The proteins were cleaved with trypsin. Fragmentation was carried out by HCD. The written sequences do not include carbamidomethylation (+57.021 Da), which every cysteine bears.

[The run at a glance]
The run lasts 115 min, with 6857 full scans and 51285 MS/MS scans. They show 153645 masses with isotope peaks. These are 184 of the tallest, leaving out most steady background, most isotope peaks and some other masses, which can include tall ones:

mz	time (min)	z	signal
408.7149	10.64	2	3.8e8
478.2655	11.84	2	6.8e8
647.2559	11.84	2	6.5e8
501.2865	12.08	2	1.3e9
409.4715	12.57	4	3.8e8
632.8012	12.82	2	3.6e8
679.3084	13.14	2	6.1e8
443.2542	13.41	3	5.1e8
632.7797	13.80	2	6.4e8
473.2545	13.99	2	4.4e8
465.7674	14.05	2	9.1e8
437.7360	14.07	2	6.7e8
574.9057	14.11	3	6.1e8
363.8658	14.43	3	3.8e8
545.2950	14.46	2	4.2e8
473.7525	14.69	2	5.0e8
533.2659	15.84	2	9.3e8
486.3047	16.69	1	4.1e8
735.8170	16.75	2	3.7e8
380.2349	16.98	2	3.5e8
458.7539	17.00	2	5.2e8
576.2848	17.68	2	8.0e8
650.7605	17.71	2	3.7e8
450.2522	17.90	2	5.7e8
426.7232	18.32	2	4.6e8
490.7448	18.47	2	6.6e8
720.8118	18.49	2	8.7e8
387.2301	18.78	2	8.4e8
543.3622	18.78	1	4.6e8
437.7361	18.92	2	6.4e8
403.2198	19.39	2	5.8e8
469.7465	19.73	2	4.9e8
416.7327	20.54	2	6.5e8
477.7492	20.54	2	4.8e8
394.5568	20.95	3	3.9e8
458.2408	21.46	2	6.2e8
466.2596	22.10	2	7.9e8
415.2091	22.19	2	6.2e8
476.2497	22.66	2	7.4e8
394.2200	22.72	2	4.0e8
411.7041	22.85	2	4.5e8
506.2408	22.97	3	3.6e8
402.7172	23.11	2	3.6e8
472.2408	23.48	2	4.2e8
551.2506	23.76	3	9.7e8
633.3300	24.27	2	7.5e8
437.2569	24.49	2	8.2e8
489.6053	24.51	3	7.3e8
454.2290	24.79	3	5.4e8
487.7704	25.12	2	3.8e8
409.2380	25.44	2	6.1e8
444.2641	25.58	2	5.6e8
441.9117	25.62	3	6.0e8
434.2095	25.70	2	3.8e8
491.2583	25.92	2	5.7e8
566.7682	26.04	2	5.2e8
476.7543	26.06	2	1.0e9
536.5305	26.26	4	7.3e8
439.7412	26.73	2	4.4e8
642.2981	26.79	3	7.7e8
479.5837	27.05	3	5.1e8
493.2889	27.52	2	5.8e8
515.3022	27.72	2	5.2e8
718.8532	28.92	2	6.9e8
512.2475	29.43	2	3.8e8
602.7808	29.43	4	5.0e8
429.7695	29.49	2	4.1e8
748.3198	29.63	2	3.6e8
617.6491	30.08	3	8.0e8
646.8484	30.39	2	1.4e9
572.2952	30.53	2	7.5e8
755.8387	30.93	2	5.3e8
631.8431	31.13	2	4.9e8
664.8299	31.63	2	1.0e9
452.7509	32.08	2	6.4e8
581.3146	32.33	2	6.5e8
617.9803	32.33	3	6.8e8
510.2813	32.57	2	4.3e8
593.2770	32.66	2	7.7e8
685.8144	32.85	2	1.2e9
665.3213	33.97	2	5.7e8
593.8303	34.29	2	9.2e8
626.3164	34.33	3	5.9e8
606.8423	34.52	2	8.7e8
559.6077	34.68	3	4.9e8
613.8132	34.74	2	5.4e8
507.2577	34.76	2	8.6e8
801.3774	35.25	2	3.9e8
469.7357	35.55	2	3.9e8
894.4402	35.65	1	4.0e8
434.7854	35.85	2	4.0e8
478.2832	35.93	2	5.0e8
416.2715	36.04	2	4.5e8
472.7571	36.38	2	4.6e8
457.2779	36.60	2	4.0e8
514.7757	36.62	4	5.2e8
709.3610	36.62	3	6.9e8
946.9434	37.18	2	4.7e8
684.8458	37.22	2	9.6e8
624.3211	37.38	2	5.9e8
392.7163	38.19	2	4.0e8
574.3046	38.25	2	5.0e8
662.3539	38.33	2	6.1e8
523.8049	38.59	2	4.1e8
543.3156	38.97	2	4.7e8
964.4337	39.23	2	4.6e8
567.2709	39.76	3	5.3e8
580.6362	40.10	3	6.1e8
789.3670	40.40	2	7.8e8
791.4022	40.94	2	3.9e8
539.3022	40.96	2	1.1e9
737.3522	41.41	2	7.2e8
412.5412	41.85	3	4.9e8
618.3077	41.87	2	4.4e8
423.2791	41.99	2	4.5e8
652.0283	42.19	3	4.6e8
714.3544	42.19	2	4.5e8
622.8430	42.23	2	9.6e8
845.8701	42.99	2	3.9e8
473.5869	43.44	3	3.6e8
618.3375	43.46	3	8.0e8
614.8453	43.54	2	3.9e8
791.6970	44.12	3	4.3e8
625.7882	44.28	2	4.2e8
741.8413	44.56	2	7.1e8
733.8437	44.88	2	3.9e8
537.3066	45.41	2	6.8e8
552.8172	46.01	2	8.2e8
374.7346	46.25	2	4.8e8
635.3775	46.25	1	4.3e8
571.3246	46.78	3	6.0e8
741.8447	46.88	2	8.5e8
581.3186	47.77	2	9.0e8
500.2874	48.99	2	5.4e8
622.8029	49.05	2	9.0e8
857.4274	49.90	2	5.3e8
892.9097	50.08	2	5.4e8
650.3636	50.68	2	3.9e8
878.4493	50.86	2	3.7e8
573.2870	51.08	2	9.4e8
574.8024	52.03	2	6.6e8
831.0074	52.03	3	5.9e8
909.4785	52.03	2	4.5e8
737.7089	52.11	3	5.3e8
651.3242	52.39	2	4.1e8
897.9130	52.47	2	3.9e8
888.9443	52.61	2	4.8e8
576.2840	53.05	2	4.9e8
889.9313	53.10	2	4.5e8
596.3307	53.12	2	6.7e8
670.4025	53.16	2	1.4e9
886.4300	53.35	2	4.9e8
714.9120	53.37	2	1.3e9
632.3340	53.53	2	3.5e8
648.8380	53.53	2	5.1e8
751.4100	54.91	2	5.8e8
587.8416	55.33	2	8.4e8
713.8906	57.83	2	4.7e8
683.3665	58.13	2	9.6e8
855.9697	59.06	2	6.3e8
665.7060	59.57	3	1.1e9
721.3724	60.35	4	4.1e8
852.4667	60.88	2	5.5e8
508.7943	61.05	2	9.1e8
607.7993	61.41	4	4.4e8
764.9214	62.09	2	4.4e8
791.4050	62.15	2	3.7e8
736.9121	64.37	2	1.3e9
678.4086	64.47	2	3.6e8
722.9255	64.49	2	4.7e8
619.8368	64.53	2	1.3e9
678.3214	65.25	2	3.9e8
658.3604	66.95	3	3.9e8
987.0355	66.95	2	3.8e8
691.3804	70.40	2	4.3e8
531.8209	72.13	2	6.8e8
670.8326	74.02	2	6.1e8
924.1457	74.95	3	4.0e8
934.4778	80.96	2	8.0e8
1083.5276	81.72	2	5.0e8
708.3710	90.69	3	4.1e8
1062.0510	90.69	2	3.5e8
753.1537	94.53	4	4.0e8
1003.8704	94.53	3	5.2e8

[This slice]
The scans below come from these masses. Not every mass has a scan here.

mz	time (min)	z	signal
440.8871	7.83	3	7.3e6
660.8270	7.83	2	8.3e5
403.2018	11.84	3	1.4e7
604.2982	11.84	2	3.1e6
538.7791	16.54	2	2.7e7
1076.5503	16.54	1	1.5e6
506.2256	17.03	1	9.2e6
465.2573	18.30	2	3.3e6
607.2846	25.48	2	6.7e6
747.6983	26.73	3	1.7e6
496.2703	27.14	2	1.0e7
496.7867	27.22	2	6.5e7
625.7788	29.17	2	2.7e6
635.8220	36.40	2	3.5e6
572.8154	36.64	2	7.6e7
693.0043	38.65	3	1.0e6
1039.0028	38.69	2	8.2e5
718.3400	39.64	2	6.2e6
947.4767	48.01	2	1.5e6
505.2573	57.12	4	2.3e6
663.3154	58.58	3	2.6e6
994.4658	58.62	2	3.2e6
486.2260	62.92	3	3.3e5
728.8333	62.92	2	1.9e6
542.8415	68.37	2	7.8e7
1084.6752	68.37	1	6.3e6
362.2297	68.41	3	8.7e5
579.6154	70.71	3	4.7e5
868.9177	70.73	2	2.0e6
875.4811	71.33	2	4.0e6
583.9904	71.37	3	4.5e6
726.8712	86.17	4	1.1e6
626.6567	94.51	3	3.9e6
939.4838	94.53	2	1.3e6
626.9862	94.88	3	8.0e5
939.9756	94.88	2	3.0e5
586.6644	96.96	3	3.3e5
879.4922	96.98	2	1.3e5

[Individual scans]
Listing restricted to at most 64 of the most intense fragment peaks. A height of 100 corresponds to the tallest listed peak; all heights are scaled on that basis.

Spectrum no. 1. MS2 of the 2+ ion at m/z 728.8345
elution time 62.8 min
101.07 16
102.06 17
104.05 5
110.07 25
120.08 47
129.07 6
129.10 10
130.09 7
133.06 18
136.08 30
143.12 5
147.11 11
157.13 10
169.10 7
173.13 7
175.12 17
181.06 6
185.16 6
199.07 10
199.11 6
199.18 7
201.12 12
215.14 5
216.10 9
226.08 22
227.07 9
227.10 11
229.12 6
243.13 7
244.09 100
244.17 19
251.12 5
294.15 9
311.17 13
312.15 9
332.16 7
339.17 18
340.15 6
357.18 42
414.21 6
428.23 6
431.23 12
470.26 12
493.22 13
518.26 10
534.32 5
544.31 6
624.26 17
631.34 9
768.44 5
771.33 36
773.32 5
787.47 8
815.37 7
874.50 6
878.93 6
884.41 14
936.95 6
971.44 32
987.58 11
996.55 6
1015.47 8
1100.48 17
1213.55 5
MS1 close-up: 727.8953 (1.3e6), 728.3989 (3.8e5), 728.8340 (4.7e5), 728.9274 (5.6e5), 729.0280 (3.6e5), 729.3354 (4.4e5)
Match: ENLESLFMSCAR [99%]
Peak identities:
175.12 → y1
493.22 → y4
624.26 → y5
771.33 → y6
884.41 → y7
971.44 → y8
1100.48 → y9
244.09 → b2
357.18 → b3
226.08 → b2-H2O
227.07 → b2-NH3
339.17 → b3-H2O
340.15 → b3-NH3
102.06 → a1
216.10 → a2
173.13 → internal-SL-CO
201.12 → internal-SL
215.14 → internal-LE-CO
243.13 → internal-LE
104.05 → imm. M
120.08 → imm. F

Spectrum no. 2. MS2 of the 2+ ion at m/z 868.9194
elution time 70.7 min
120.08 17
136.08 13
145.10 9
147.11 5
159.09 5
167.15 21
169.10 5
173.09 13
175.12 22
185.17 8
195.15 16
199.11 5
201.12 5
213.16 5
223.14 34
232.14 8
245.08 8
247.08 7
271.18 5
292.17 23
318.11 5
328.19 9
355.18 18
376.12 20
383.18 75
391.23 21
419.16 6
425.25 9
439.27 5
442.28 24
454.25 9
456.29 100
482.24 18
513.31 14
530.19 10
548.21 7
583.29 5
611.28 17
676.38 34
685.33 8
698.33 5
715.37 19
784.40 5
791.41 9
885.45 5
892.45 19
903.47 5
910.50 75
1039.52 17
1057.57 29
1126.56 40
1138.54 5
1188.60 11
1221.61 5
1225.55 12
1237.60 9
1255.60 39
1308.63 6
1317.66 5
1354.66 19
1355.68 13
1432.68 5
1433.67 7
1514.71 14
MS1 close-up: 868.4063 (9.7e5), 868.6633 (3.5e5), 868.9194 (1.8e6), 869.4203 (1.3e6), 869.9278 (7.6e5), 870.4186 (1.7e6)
Match: TAMDEMFPELDPAIR as its M+1 isotope [90%]
Peak identities:
175.12 → y1
456.29 → y4
910.50 → y8
1057.57 → y9
1188.60 → y10
1317.66 → y11
1432.68 → y12
173.09 → b2
419.16 → b4
548.21 → b5
271.18 → y2-NH3
439.27 → y4-NH3
530.19 → b5-H2O
145.10 → a2
318.11 → internal-AMD
376.12 → internal-MDE
120.08 → imm. F
1433.67 → y12 M+1

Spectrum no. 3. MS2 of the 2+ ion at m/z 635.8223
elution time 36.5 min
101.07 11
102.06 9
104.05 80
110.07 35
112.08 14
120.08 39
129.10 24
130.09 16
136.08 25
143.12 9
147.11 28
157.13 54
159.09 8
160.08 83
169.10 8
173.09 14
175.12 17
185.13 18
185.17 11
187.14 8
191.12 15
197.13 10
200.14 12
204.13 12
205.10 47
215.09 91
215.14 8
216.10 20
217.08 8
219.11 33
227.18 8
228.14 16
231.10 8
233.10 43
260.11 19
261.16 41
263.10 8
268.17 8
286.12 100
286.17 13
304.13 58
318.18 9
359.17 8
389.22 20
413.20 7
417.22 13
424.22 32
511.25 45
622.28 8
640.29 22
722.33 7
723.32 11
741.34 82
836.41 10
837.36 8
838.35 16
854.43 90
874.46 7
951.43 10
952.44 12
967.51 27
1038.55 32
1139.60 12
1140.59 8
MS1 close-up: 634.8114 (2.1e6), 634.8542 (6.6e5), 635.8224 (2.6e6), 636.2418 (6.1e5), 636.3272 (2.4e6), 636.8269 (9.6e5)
Match: MTAILTESYGGK [99%]
Peak identities:
147.11 → y1
204.13 → y2
261.16 → y3
424.22 → y4
511.25 → y5
640.29 → y6
741.34 → y7
854.43 → y8
967.51 → y9
1038.55 → y10
1139.60 → y11
233.10 → b2
304.13 → b3
417.22 → b4
129.10 → y1-H2O
130.09 → y1-NH3
622.28 → y6-H2O
836.41 → y8-H2O
215.09 → b2-H2O
286.12 → b3-H2O
205.10 → a2
389.22 → a4
157.13 → internal-AI-CO
173.09 → internal-TA
185.13 → internal-AI
187.14 → internal-LT-CO
197.13 → internal-LT-H2O
215.14 → internal-LT
217.08 → internal-ES
227.18 → internal-IL
231.10 → internal-TE
102.06 → imm. E
104.05 → imm. M
136.08 → imm. Y

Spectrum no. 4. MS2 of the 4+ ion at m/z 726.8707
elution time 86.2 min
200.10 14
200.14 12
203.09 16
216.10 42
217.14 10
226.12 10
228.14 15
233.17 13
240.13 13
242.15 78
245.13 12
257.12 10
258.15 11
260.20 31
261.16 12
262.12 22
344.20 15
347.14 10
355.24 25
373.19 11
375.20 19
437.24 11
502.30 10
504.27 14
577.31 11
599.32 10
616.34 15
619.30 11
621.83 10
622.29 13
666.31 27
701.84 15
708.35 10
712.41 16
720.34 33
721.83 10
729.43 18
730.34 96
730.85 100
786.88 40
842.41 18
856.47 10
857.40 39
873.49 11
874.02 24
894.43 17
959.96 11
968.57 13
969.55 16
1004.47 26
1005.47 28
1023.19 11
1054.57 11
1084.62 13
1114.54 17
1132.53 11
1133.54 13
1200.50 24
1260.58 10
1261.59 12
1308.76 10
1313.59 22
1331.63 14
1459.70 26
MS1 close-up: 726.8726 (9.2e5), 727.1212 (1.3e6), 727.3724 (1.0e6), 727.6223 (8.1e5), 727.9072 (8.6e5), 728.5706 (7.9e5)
Match: AAVLFNIGSLMSQIGAAQQFHTDDEIK [99%]
Peak identities:
260.20 → y2
504.27 → y4
619.30 → y5
720.34 → y6
857.40 → y7
1004.47 → y8
1132.53 → y9
1260.58 → y10
1331.63 → y11
666.31 → y11^2
701.84 → y12^2
1459.70 → y13
730.34 → y13^2
786.88 → y14^2
894.43 → y16^2
959.96 → y17^2
242.15 → b3
355.24 → b4
502.30 → b5
616.34 → b6
729.43 → b7
873.49 → b9
1114.54 → y9-H2O
622.29 → y10-NH3^2
1313.59 → y11-H2O
721.83 → y13-NH3^2
842.41 → y15-NH3^2
599.32 → b6-NH3
712.41 → b7-NH3
856.47 → b9-NH3
968.57 → b10-H2O
969.55 → b10-NH3
200.10 → internal-AQ
200.14 → internal-NI-CO
216.10 → internal-SQ
228.14 → internal-NI
233.17 → internal-LF-CO
240.13 → internal-IGS-H2O
257.12 → internal-QQ
258.15 → internal-IGS
261.16 → internal-LF
262.12 → internal-FN
347.14 → internal-MSQ
375.20 → internal-LFN
730.85 → y13^2 M+1
1261.59 → y10 M+1

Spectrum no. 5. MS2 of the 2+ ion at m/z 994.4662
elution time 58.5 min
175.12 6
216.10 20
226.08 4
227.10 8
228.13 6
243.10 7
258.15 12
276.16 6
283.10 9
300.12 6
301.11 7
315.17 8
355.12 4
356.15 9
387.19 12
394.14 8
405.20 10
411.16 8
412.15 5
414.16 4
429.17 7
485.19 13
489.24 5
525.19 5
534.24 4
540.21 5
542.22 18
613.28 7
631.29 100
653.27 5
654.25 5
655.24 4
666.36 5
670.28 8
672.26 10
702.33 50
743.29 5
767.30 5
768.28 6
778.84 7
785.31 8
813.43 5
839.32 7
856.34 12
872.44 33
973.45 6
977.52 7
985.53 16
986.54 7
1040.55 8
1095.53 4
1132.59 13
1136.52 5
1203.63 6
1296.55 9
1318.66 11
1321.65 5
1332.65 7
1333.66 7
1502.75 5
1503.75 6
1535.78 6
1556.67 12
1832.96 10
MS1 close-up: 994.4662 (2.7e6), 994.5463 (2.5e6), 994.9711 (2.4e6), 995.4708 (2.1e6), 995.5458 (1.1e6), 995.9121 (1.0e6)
Match: [+42.0106]-AEGNQQDAFLGLAPEEEK [99%]
Peak identities:
276.16 → y2
405.20 → y3
534.24 → y4
631.29 → y5
702.33 → y6
872.44 → y8
985.53 → y9
1132.59 → y10
1203.63 → y11
1318.66 → y12
243.10 → b2
300.12 → b3
414.16 → b4
542.22 → b5
670.28 → b6
785.31 → b7
856.34 → b8
258.15 → y2-H2O
387.19 → y3-H2O
613.28 → y5-H2O
525.19 → b5-NH3
767.30 → b7-H2O
768.28 → b7-NH3
839.32 → b8-NH3
227.10 → internal-PE
283.10 → internal-EGN-H2O
301.11 → internal-EGN
356.15 → internal-PEE
429.17 → internal-EGNQ
485.19 → internal-PEEE

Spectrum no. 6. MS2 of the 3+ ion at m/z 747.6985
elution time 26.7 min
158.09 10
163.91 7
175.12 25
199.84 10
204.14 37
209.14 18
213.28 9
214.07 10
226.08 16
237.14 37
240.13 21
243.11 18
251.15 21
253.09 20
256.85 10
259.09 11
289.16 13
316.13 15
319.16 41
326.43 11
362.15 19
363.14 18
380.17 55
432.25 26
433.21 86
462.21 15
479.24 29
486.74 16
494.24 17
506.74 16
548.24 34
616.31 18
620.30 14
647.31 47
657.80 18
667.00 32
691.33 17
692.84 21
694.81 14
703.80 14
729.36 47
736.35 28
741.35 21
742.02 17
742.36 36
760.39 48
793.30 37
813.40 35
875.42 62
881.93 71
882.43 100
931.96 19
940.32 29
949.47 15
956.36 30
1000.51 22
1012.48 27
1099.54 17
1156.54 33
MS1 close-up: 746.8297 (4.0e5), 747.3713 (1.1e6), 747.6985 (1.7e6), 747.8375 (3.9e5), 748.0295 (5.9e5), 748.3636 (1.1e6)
Match: NQHVHLENLGSHDIVDGNSR [99%]
Peak identities:
175.12 → y1
433.21 → y4
548.24 → y5
647.31 → y6
760.39 → y7
875.42 → y8
1012.48 → y9
506.74 → y9^2
1156.54 → y11
813.40 → y15^2
881.93 → y16^2
667.00 → y18^3
243.11 → b2
380.17 → b3
479.24 → b4
616.31 → b5
486.74 → b8^2
741.35 → b13^2
158.09 → y1-NH3
226.08 → b2-NH3
362.15 → b3-H2O
363.14 → b3-NH3
462.21 → b4-NH3
742.02 → prec-NH3^3
209.14 → internal-HV-CO
237.14 → internal-HV
251.15 → internal-HL
253.09 → internal-HD
494.24 → internal-HLEN
882.43 → y16^2 M+1

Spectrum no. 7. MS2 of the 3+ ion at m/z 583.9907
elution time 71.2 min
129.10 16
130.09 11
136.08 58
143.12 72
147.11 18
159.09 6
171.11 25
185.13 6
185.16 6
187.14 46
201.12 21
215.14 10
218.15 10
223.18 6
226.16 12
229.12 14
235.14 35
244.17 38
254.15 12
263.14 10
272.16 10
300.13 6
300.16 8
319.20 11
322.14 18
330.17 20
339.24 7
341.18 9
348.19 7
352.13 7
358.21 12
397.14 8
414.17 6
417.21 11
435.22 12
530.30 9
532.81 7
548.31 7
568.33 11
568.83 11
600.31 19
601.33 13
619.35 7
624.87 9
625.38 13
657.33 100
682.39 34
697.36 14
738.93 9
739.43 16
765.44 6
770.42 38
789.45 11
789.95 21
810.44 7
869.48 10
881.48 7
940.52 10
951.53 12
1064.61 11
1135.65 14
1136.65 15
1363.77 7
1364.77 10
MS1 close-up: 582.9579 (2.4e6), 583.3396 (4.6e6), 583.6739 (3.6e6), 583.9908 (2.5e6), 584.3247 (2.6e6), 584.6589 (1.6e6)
Match: YVSAYLLAVLGGNANPK [99%]
Peak identities:
147.11 → y1
244.17 → y2
358.21 → y3
600.31 → y6
657.33 → y7
770.42 → y8
869.48 → y9
940.52 → y10
263.14 → b2
697.36 → b6
810.44 → b7
881.48 → b8
129.10 → y1-H2O
130.09 → y1-NH3
226.16 → y2-H2O
341.18 → y3-NH3
235.14 → a2
322.14 → internal-SAY
348.19 → internal-AYL
435.22 → internal-SAYL
136.08 → imm. Y

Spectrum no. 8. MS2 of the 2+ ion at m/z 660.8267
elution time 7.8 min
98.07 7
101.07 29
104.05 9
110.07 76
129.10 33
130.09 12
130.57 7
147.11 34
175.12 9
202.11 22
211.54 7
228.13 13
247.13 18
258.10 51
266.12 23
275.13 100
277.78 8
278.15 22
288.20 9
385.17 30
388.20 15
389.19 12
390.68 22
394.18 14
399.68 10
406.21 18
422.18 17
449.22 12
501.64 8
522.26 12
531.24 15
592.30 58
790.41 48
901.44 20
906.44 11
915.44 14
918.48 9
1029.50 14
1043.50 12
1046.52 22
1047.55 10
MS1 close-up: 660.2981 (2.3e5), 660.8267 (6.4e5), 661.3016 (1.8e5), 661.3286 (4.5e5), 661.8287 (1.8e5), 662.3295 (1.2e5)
Match: HHQQPTSVQMK [99%]
Peak identities:
147.11 → y1
278.15 → y2
406.21 → y3
790.41 → y7
918.48 → y8
1046.52 → y9
592.30 → y10^2
275.13 → b2
531.24 → b4
915.44 → b8
1043.50 → b9
522.26 → b9^2
129.10 → y1-H2O
130.09 → y1-NH3
389.19 → y3-NH3
901.44 → y8-NH3
1029.50 → y9-NH3
385.17 → b3-H2O
399.68 → b7-H2O^2
449.22 → b8-H2O^2
247.13 → a2
228.13 → internal-VQ
266.12 → internal-HQ
394.18 → internal-HQQ
101.07 → imm. Q
104.05 → imm. M
110.07 → imm. H

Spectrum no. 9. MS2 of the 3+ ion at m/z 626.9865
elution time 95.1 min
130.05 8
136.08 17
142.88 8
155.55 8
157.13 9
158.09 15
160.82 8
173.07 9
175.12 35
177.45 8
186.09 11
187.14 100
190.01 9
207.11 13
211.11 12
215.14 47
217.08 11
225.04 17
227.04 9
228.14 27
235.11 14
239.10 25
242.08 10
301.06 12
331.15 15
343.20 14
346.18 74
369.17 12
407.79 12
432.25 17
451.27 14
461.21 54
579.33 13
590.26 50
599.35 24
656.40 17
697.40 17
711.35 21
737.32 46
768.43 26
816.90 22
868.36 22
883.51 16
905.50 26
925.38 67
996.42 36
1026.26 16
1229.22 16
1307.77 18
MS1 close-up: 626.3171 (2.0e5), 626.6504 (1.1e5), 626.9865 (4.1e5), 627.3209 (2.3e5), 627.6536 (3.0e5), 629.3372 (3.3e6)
Match: TLVSALANLAGMFEN[+0.9840]GNR [98%]
Peak identities:
175.12 → y1
346.18 → y3
461.21 → y4
590.26 → y5
737.32 → y6
369.17 → y6^2
868.36 → y7
925.38 → y8
996.42 → y9
215.14 → b2
656.40 → b7
158.09 → y1-NH3
187.14 → a2
186.09 → internal-AN
228.14 → internal-NL
343.20 → internal-SALA

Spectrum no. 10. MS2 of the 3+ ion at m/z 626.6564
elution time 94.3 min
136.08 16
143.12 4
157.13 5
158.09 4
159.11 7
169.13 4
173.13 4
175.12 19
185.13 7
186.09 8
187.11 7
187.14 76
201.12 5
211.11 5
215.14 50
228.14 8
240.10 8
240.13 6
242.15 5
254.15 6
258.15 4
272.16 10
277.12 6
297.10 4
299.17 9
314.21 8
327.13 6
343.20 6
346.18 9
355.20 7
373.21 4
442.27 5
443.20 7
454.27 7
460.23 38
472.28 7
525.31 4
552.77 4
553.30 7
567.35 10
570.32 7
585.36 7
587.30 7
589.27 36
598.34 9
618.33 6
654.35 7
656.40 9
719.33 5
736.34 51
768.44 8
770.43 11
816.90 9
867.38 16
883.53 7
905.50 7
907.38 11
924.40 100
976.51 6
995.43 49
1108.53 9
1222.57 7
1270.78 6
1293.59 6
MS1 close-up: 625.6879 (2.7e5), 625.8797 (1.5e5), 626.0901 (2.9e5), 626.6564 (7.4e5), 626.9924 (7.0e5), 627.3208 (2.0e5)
Against scan 9, this peptide measures about 0.99 Da lighter. Shared peaks include scan 9's b2, b7, y1 and y3. Shifted by that mass: that scan's y4 to 460.23, y5 to 589.27, y6 to 736.34, y7 to 867.38, y8 to 924.40.
Match: TLVSALANLAGMFENGNR [99%]
Peak identities:
175.12 → y1
346.18 → y3
460.23 → y4
589.27 → y5
736.34 → y6
867.38 → y7
924.40 → y8
995.43 → y9
1108.53 → y10
1222.57 → y11
1293.59 → y12
215.14 → b2
314.21 → b3
472.28 → b5
585.36 → b6
656.40 → b7
770.43 → b8
883.53 → b9
158.09 → y1-NH3
443.20 → y4-NH3
907.38 → y8-NH3
454.27 → b5-H2O
567.35 → b6-H2O
187.14 → a2
157.13 → internal-AL-CO
159.11 → internal-VS-CO
185.13 → internal-AL
186.09 → internal-AN
187.11 → internal-VS
228.14 → internal-NL
240.13 → internal-VSA-H2O
242.15 → internal-LAG
254.15 → internal-SAL-H2O
258.15 → internal-VSA
272.16 → internal-SAL
277.12 → internal-FE
299.17 → internal-LAN
343.20 → internal-SALA

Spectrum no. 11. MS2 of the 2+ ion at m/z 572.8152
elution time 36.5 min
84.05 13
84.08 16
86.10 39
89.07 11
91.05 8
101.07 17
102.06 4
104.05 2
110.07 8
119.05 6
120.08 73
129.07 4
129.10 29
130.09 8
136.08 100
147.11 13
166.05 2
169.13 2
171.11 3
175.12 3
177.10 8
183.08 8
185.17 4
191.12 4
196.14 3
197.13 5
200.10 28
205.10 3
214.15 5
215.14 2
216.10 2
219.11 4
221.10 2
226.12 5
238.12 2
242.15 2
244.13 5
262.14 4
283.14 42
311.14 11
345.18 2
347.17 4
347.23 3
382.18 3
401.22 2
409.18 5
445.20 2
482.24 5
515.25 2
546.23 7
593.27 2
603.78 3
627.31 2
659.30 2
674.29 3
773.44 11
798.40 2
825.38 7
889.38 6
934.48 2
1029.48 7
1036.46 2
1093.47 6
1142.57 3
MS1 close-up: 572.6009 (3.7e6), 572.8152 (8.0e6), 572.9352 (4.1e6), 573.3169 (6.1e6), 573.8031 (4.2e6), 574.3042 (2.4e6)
Match: AGDKPTLDSLK [30%]; else none of these [70%]
Peak identities:
147.11 → y1
347.23 → y3
773.44 → y7
129.07 → b2
798.40 → b8
129.10 → y1-H2O
130.09 → y1-NH3
226.12 → b5-H2O^2
101.07 → a2
216.10 → a3
84.08 → imm. K-NH3
86.10 → imm. L/I

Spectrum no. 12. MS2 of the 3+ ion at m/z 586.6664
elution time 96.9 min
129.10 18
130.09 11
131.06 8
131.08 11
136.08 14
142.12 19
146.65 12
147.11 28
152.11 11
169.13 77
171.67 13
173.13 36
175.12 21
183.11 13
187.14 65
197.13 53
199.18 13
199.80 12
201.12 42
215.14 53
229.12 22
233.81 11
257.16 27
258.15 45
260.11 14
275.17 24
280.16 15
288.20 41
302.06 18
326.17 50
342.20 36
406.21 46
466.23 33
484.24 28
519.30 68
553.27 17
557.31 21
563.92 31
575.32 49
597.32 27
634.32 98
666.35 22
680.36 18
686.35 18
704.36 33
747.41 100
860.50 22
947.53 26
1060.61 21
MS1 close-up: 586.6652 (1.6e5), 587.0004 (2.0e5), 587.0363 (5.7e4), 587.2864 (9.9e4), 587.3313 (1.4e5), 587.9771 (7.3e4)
Match: LTPVESALSLLDLMQK [99%]
Peak identities:
147.11 → y1
275.17 → y2
406.21 → y3
519.30 → y4
634.32 → y5
747.41 → y6
860.50 → y7
947.53 → y8
1060.61 → y9
215.14 → b2
129.10 → y1-H2O
130.09 → y1-NH3
257.16 → y2-H2O
258.15 → y2-NH3
197.13 → b2-H2O
680.36 → b7-H2O
187.14 → a2
173.13 → internal-LS-CO
183.11 → internal-LS-H2O
201.12 → internal-LS
229.12 → internal-VE
260.11 → internal-MQ
326.17 → internal-PVE
342.20 → internal-LLD
484.24 → internal-PVESA

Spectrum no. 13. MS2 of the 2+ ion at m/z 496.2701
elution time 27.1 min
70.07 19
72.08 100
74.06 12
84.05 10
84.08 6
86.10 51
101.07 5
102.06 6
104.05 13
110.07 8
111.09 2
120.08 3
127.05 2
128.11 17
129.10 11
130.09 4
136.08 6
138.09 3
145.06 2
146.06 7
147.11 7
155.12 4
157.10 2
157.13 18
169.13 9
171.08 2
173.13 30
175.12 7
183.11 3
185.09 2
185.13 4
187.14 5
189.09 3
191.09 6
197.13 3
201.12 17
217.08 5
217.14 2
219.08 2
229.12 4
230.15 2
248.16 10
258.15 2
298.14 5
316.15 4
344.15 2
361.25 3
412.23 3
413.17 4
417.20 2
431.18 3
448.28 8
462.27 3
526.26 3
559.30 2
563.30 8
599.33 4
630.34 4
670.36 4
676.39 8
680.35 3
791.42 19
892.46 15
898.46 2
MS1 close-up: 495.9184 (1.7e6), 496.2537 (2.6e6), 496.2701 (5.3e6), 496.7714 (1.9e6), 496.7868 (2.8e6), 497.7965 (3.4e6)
Match: VTDIDSLTK [99%]
Peak identities:
147.11 → y1
248.16 → y2
361.25 → y3
448.28 → y4
563.30 → y5
676.39 → y6
791.42 → y7
892.46 → y8
201.12 → b2
316.15 → b3
129.10 → y1-H2O
130.09 → y1-NH3
230.15 → y2-H2O
183.11 → b2-H2O
298.14 → b3-H2O
526.26 → b5-H2O
173.13 → a2
189.09 → internal-TD-CO
217.08 → internal-TD
229.12 → internal-DI
344.15 → internal-DID
417.20 → internal-DSLT
431.18 → internal-DIDS
72.08 → imm. V
74.06 → imm. T
84.08 → imm. K-NH3
86.10 → imm. L/I

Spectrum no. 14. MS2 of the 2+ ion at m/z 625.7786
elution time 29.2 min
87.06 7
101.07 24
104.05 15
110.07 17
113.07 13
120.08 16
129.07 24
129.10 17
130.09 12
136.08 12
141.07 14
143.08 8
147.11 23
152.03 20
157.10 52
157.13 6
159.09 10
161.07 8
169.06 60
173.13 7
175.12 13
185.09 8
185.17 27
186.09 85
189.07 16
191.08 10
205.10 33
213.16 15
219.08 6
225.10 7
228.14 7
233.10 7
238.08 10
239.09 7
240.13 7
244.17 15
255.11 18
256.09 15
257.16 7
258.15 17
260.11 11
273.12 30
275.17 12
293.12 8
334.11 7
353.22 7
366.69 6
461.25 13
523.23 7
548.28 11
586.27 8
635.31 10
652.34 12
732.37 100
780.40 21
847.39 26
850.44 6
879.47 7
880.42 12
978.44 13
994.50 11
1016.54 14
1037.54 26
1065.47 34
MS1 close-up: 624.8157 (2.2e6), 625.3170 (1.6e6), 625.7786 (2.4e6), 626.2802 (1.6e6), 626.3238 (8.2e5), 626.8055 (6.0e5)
Match: GQSMDPSSWQK [99%]
Peak identities:
147.11 → y1
275.17 → y2
461.25 → y3
548.28 → y4
635.31 → y5
732.37 → y6
366.69 → y6^2
847.39 → y7
978.44 → y8
1065.47 → y9
186.09 → b2
273.12 → b3
129.10 → y1-H2O
130.09 → y1-NH3
257.16 → y2-H2O
258.15 → y2-NH3
169.06 → b2-NH3
255.11 → b3-H2O
256.09 → b3-NH3
157.10 → internal-PS-CO
185.09 → internal-PS
191.08 → internal-SM-CO
219.08 → internal-SM
334.11 → internal-SMD
586.27 → internal-PSSWQ
101.07 → imm. Q
104.05 → imm. M
159.09 → imm. W

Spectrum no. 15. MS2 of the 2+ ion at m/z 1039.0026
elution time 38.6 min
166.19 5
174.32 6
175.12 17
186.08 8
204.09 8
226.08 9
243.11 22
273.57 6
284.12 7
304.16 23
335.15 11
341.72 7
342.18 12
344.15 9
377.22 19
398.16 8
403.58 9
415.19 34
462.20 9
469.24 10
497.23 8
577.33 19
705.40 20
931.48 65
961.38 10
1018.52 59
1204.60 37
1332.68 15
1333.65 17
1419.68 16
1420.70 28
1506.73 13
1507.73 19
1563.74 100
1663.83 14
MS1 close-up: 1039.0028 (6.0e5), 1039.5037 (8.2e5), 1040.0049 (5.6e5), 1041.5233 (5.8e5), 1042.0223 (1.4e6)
Match: ATNQVGSSQWSPEQSITTR [99%]
Peak identities:
175.12 → y1
377.22 → y3
577.33 → y5
705.40 → y6
931.48 → y8
1018.52 → y9
1204.60 → y10
1332.68 → y11
1419.68 → y12
1506.73 → y13
1563.74 → y14
415.19 → b4
398.16 → b4-NH3
497.23 → b5-NH3
243.11 → internal-NQ
342.18 → internal-NQV
344.15 → internal-TNQ
1507.73 → y13 M+1

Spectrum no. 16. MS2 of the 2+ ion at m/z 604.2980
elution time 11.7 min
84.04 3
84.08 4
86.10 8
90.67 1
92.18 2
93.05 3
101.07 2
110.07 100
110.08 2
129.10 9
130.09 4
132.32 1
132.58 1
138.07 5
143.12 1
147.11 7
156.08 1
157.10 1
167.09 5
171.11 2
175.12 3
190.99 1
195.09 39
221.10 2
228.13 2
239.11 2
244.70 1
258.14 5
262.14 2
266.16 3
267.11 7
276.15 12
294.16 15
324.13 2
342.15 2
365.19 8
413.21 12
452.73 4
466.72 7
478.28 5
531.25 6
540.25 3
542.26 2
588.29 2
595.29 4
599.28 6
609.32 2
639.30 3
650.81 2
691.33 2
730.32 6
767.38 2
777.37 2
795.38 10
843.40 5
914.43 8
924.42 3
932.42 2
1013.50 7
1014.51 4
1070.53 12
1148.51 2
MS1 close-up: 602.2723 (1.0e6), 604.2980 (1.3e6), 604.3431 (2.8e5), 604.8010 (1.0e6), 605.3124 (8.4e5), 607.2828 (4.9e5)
Match: HGVALMGEHEK [99%]
Peak identities:
147.11 → y1
413.21 → y3
542.26 → y4
599.28 → y5
730.32 → y6
843.40 → y7
914.43 → y8
1013.50 → y9
1070.53 → y10
195.09 → b2
294.16 → b3
365.19 → b4
478.28 → b5
609.32 → b6
795.38 → b8
466.72 → b9^2
531.25 → b10^2
129.10 → y1-H2O
130.09 → y1-NH3
258.14 → y2-H2O
276.15 → b3-H2O
777.37 → b8-H2O
167.09 → a2
266.16 → a3
767.38 → a8
595.29 → prec-H2O^2
143.12 → internal-VA-CO
157.10 → internal-GV
171.11 → internal-VA
228.13 → internal-GVA
239.11 → internal-EH-CO
267.11 → internal-EH
324.13 → internal-GEH
84.04 → imm. E-H2O
84.08 → imm. K-NH3
86.10 → imm. L/I
110.07 → imm. H

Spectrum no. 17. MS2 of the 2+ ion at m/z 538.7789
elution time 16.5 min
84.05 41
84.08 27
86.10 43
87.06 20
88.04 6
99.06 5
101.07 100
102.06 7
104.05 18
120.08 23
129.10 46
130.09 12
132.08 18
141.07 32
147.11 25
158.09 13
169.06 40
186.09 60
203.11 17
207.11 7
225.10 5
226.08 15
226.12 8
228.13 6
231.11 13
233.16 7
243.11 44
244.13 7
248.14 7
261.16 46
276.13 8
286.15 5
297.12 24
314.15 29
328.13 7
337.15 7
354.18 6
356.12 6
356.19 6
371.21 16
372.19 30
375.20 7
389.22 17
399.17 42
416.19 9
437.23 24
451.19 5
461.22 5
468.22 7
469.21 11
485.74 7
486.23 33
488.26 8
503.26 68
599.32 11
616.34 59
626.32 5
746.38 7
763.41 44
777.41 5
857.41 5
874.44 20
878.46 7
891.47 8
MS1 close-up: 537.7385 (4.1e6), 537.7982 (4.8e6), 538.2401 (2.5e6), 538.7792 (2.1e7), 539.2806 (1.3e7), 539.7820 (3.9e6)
Match: ANQFLNQNK [99%]
Peak identities:
147.11 → y1
261.16 → y2
389.22 → y3
503.26 → y4
616.34 → y5
763.41 → y6
891.47 → y7
186.09 → b2
314.15 → b3
461.22 → b4
129.10 → y1-H2O
130.09 → y1-NH3
244.13 → y2-NH3
371.21 → y3-H2O
372.19 → y3-NH3
486.23 → y4-NH3
599.32 → y5-NH3
874.44 → y7-NH3
169.06 → b2-NH3
297.12 → b3-NH3
158.09 → a2
286.15 → a3
228.13 → internal-LN
243.11 → internal-NQ
248.14 → internal-QF-CO
276.13 → internal-QF
356.19 → internal-LNQ
375.20 → internal-FLN
84.05 → imm. Q-NH3
84.08 → imm. K-NH3
86.10 → imm. L/I
87.06 → imm. N
101.07 → imm. Q
120.08 → imm. F

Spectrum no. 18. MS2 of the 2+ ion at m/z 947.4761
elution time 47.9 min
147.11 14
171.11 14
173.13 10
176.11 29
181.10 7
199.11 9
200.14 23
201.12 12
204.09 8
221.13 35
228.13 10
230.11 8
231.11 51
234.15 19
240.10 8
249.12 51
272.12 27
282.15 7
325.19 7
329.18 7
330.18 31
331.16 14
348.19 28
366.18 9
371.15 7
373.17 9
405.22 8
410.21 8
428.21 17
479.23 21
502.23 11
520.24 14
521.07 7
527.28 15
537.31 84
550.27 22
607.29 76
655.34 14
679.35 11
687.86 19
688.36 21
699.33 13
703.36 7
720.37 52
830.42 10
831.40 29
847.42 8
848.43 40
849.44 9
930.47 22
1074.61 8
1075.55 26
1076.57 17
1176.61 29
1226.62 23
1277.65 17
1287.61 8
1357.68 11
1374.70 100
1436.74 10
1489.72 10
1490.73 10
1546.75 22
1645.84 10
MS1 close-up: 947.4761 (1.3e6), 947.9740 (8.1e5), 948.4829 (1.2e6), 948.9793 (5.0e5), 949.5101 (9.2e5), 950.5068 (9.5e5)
Match: FTVGDPTTQVQIGAMNSK [99%]
Peak identities:
147.11 → y1
234.15 → y2
479.23 → y4
550.27 → y5
607.29 → y6
720.37 → y7
848.43 → y8
1075.55 → y10
1176.61 → y11
1277.65 → y12
1374.70 → y13
687.86 → y13^2
1489.72 → y14
1645.84 → y16
249.12 → b2
348.19 → b3
405.22 → b4
520.24 → b5
1546.75 → b15
331.16 → y3-NH3
830.42 → y8-H2O
831.40 → y8-NH3
930.47 → y9-NH3
1357.68 → y13-NH3
679.35 → y13-NH3^2
231.11 → b2-H2O
330.18 → b3-H2O
502.23 → b5-H2O
221.13 → a2
171.11 → internal-IG
173.13 → internal-TV-CO
181.10 → internal-PT-H2O
199.11 → internal-PT
200.14 → internal-QV-CO
201.12 → internal-TV
228.13 → internal-QV
230.11 → internal-TQ
272.12 → internal-VGD
329.18 → internal-TQV
373.17 → internal-TVGD
428.21 → internal-PTTQ
527.28 → internal-PTTQV
655.34 → internal-PTTQVQ
688.36 → y13^2 M+1
1490.73 → y14 M+1

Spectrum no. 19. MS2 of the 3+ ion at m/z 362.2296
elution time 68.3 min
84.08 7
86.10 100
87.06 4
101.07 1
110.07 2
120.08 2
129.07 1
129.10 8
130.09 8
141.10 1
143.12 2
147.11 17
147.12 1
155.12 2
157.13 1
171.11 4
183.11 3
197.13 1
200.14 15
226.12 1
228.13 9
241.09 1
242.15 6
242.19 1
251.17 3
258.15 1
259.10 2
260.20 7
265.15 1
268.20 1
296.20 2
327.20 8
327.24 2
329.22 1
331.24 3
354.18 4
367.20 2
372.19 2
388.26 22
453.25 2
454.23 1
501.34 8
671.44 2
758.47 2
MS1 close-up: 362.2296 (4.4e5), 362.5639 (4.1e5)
Match: NLVSGILGAIK [99%]
Peak identities:
147.11 → y1
260.20 → y2
331.24 → y3
388.26 → y4
501.34 → y5
251.17 → y5^2
671.44 → y7
758.47 → y8
228.13 → b2
327.20 → b3
129.10 → y1-H2O
130.09 → y1-NH3
242.19 → y2-H2O
453.25 → b5-H2O
454.23 → b5-NH3
87.06 → a1
200.14 → a2
101.07 → internal-GA-CO
129.07 → internal-GA
143.12 → internal-GI-CO
171.11 → internal-GI
242.15 → internal-LGA
258.15 → internal-SGI
84.08 → imm. K-NH3
86.10 → imm. L/I

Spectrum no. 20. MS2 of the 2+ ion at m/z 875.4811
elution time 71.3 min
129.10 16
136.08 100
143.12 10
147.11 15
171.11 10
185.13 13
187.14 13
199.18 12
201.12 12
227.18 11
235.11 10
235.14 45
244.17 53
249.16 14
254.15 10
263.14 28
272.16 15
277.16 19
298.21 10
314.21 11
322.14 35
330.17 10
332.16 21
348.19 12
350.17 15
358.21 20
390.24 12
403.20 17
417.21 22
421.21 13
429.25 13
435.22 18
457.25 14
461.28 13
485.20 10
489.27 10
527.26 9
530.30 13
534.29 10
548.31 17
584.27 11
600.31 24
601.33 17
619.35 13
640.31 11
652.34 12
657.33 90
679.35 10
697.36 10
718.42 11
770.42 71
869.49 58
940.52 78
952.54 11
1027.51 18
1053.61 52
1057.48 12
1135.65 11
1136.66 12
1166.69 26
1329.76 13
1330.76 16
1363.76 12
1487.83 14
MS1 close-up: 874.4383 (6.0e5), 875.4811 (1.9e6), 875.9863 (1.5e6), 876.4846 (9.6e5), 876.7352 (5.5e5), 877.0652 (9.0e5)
The same neutral mass as scan 7, in a different charge state and at about the same time. The peaks in common include that scan's y1, y2, y3, y6, y7, y8, y9 and y10.
Match: YVSAYLLAVLGGNANPK [99%]
Peak identities:
147.11 → y1
244.17 → y2
358.21 → y3
429.25 → y4
600.31 → y6
657.33 → y7
770.42 → y8
869.49 → y9
940.52 → y10
1053.61 → y11
1166.69 → y12
1329.76 → y13
1487.83 → y15
263.14 → b2
350.17 → b3
421.21 → b4
584.27 → b5
697.36 → b6
129.10 → y1-H2O
640.31 → y7-NH3
332.16 → b3-H2O
403.20 → b4-H2O
679.35 → b6-H2O
235.14 → a2
143.12 → internal-AV-CO
171.11 → internal-AV
185.13 → internal-LA
199.18 → internal-LL-CO
227.18 → internal-LL
235.11 → internal-AY
249.16 → internal-YL-CO
277.16 → internal-YL
298.21 → internal-LLA
322.14 → internal-SAY
348.19 → internal-AYL
390.24 → internal-YLL
435.22 → internal-SAYL
461.28 → internal-AYLL
136.08 → imm. Y
1330.76 → y13 M+1

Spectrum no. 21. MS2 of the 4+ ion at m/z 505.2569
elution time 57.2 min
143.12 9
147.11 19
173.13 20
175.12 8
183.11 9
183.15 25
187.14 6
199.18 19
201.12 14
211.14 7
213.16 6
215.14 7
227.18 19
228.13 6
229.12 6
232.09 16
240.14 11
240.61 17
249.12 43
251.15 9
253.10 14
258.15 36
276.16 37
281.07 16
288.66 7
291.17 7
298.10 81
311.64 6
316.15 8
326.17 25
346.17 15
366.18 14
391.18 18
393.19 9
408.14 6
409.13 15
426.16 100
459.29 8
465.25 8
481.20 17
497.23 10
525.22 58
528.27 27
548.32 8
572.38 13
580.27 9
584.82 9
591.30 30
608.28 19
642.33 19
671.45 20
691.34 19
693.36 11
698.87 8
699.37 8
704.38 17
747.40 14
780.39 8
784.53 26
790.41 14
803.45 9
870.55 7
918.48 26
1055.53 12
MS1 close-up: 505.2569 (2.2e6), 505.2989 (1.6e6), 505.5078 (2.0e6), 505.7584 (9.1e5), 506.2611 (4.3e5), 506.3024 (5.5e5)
Match: CHQVPIDLHDVLSLDEK [99%]
Peak identities:
147.11 → y1
276.16 → y2
391.18 → y3
591.30 → y5
704.38 → y6
803.45 → y7
918.48 → y8
1055.53 → y9
528.27 → y9^2
584.82 → y10^2
642.33 → y11^2
698.87 → y12^2
747.40 → y13^2
465.25 → y16^4
298.10 → b2
426.16 → b3
525.22 → b4
311.64 → b5^2
608.28 → b10^2
258.15 → y2-H2O
408.14 → b3-H2O
409.13 → b3-NH3
497.23 → a4
173.13 → internal-LS-CO
183.11 → internal-LS-H2O
183.15 → internal-PI-CO
201.12 → internal-LS
211.14 → internal-PI
213.16 → internal-VL
228.13 → internal-QV
229.12 → internal-ID
251.15 → internal-LH
316.15 → internal-SLD
326.17 → internal-PID
366.18 → internal-DLH
481.20 → internal-DLHD
691.34 → internal-PIDLHD
699.37 → y12^2 M+1

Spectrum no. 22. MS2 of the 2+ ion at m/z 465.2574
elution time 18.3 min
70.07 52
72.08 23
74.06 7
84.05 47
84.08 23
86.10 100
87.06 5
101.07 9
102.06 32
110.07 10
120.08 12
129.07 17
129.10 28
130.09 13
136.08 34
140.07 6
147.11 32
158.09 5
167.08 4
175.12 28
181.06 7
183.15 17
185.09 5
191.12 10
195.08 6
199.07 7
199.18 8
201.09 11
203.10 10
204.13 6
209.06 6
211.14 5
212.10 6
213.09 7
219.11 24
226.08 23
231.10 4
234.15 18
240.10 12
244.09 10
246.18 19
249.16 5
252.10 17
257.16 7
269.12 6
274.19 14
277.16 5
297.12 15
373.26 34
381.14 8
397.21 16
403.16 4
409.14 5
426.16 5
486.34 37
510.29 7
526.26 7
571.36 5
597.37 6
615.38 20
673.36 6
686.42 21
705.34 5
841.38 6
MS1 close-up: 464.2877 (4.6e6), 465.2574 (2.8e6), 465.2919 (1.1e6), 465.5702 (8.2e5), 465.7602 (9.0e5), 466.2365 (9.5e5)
Match: ENAEIVVR [99%]
Peak identities:
175.12 → y1
274.19 → y2
373.26 → y3
486.34 → y4
615.38 → y5
686.42 → y6
244.09 → b2
158.09 → y1-NH3
257.16 → y2-NH3
597.37 → y5-H2O
226.08 → b2-H2O
297.12 → b3-H2O
426.16 → b4-H2O
102.06 → a1
72.08 → imm. V
84.05 → imm. E-H2O
86.10 → imm. L/I
87.06 → imm. N

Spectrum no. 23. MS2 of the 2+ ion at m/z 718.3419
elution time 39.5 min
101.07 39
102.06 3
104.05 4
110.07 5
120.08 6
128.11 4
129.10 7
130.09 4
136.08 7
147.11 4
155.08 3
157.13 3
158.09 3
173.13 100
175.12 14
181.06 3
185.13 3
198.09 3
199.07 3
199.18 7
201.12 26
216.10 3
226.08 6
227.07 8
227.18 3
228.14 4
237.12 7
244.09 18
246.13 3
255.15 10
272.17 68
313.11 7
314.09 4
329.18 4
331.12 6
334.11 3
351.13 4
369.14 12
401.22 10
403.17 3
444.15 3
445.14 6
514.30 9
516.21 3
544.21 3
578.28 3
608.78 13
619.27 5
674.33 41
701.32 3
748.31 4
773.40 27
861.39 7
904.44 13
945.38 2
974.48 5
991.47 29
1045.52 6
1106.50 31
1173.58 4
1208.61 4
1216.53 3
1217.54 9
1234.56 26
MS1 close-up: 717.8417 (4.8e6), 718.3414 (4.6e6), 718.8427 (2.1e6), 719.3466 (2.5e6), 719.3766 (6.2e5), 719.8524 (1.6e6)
Match: no peptide assigned

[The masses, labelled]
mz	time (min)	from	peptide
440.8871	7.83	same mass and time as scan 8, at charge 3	HHQQPTSVQMK
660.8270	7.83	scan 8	HHQQPTSVQMK
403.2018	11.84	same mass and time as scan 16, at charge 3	HGVALMGEHEK
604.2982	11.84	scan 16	HGVALMGEHEK
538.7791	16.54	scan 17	ANQFLNQNK
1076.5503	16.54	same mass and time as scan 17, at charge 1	ANQFLNQNK
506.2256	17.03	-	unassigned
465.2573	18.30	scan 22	ENAEIVVR
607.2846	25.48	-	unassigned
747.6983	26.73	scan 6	NQHVHLENLGSHDIVDGNSR
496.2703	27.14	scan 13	VTDIDSLTK
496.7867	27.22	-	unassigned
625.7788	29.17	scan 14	GQSMDPSSWQK
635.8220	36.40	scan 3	MTAILTESYGGK
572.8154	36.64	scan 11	AGDKPTLDSLK (only a guess)
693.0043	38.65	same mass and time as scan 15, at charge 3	ATNQVGSSQWSPEQSITTR
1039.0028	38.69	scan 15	ATNQVGSSQWSPEQSITTR
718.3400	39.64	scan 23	unassigned
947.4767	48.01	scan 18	FTVGDPTTQVQIGAMNSK
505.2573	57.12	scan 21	CHQVPIDLHDVLSLDEK
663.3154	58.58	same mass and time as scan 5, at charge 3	[+42.0106]-AEGNQQDAFLGLAPEEEK
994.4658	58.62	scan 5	[+42.0106]-AEGNQQDAFLGLAPEEEK
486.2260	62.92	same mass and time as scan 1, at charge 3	ENLESLFMSCAR
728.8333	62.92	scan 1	ENLESLFMSCAR
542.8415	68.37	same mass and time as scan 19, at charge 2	NLVSGILGAIK
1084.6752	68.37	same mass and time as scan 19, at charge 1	NLVSGILGAIK
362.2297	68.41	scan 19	NLVSGILGAIK
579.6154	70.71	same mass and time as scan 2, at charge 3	TAMDEMFPELDPAIR as its M+1 isotope
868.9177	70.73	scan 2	TAMDEMFPELDPAIR as its M+1 isotope
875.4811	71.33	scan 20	YVSAYLLAVLGGNANPK
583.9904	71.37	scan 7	YVSAYLLAVLGGNANPK
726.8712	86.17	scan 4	AAVLFNIGSLMSQIGAAQQFHTDDEIK
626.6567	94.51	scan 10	TLVSALANLAGMFENGNR
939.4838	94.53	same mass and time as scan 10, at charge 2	TLVSALANLAGMFENGNR
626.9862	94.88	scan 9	TLVSALANLAGMFEN[+0.9840]GNR
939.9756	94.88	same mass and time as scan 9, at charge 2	TLVSALANLAGMFEN[+0.9840]GNR
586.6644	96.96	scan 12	LTPVESALSLLDLMQK
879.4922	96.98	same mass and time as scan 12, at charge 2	LTPVESALSLLDLMQK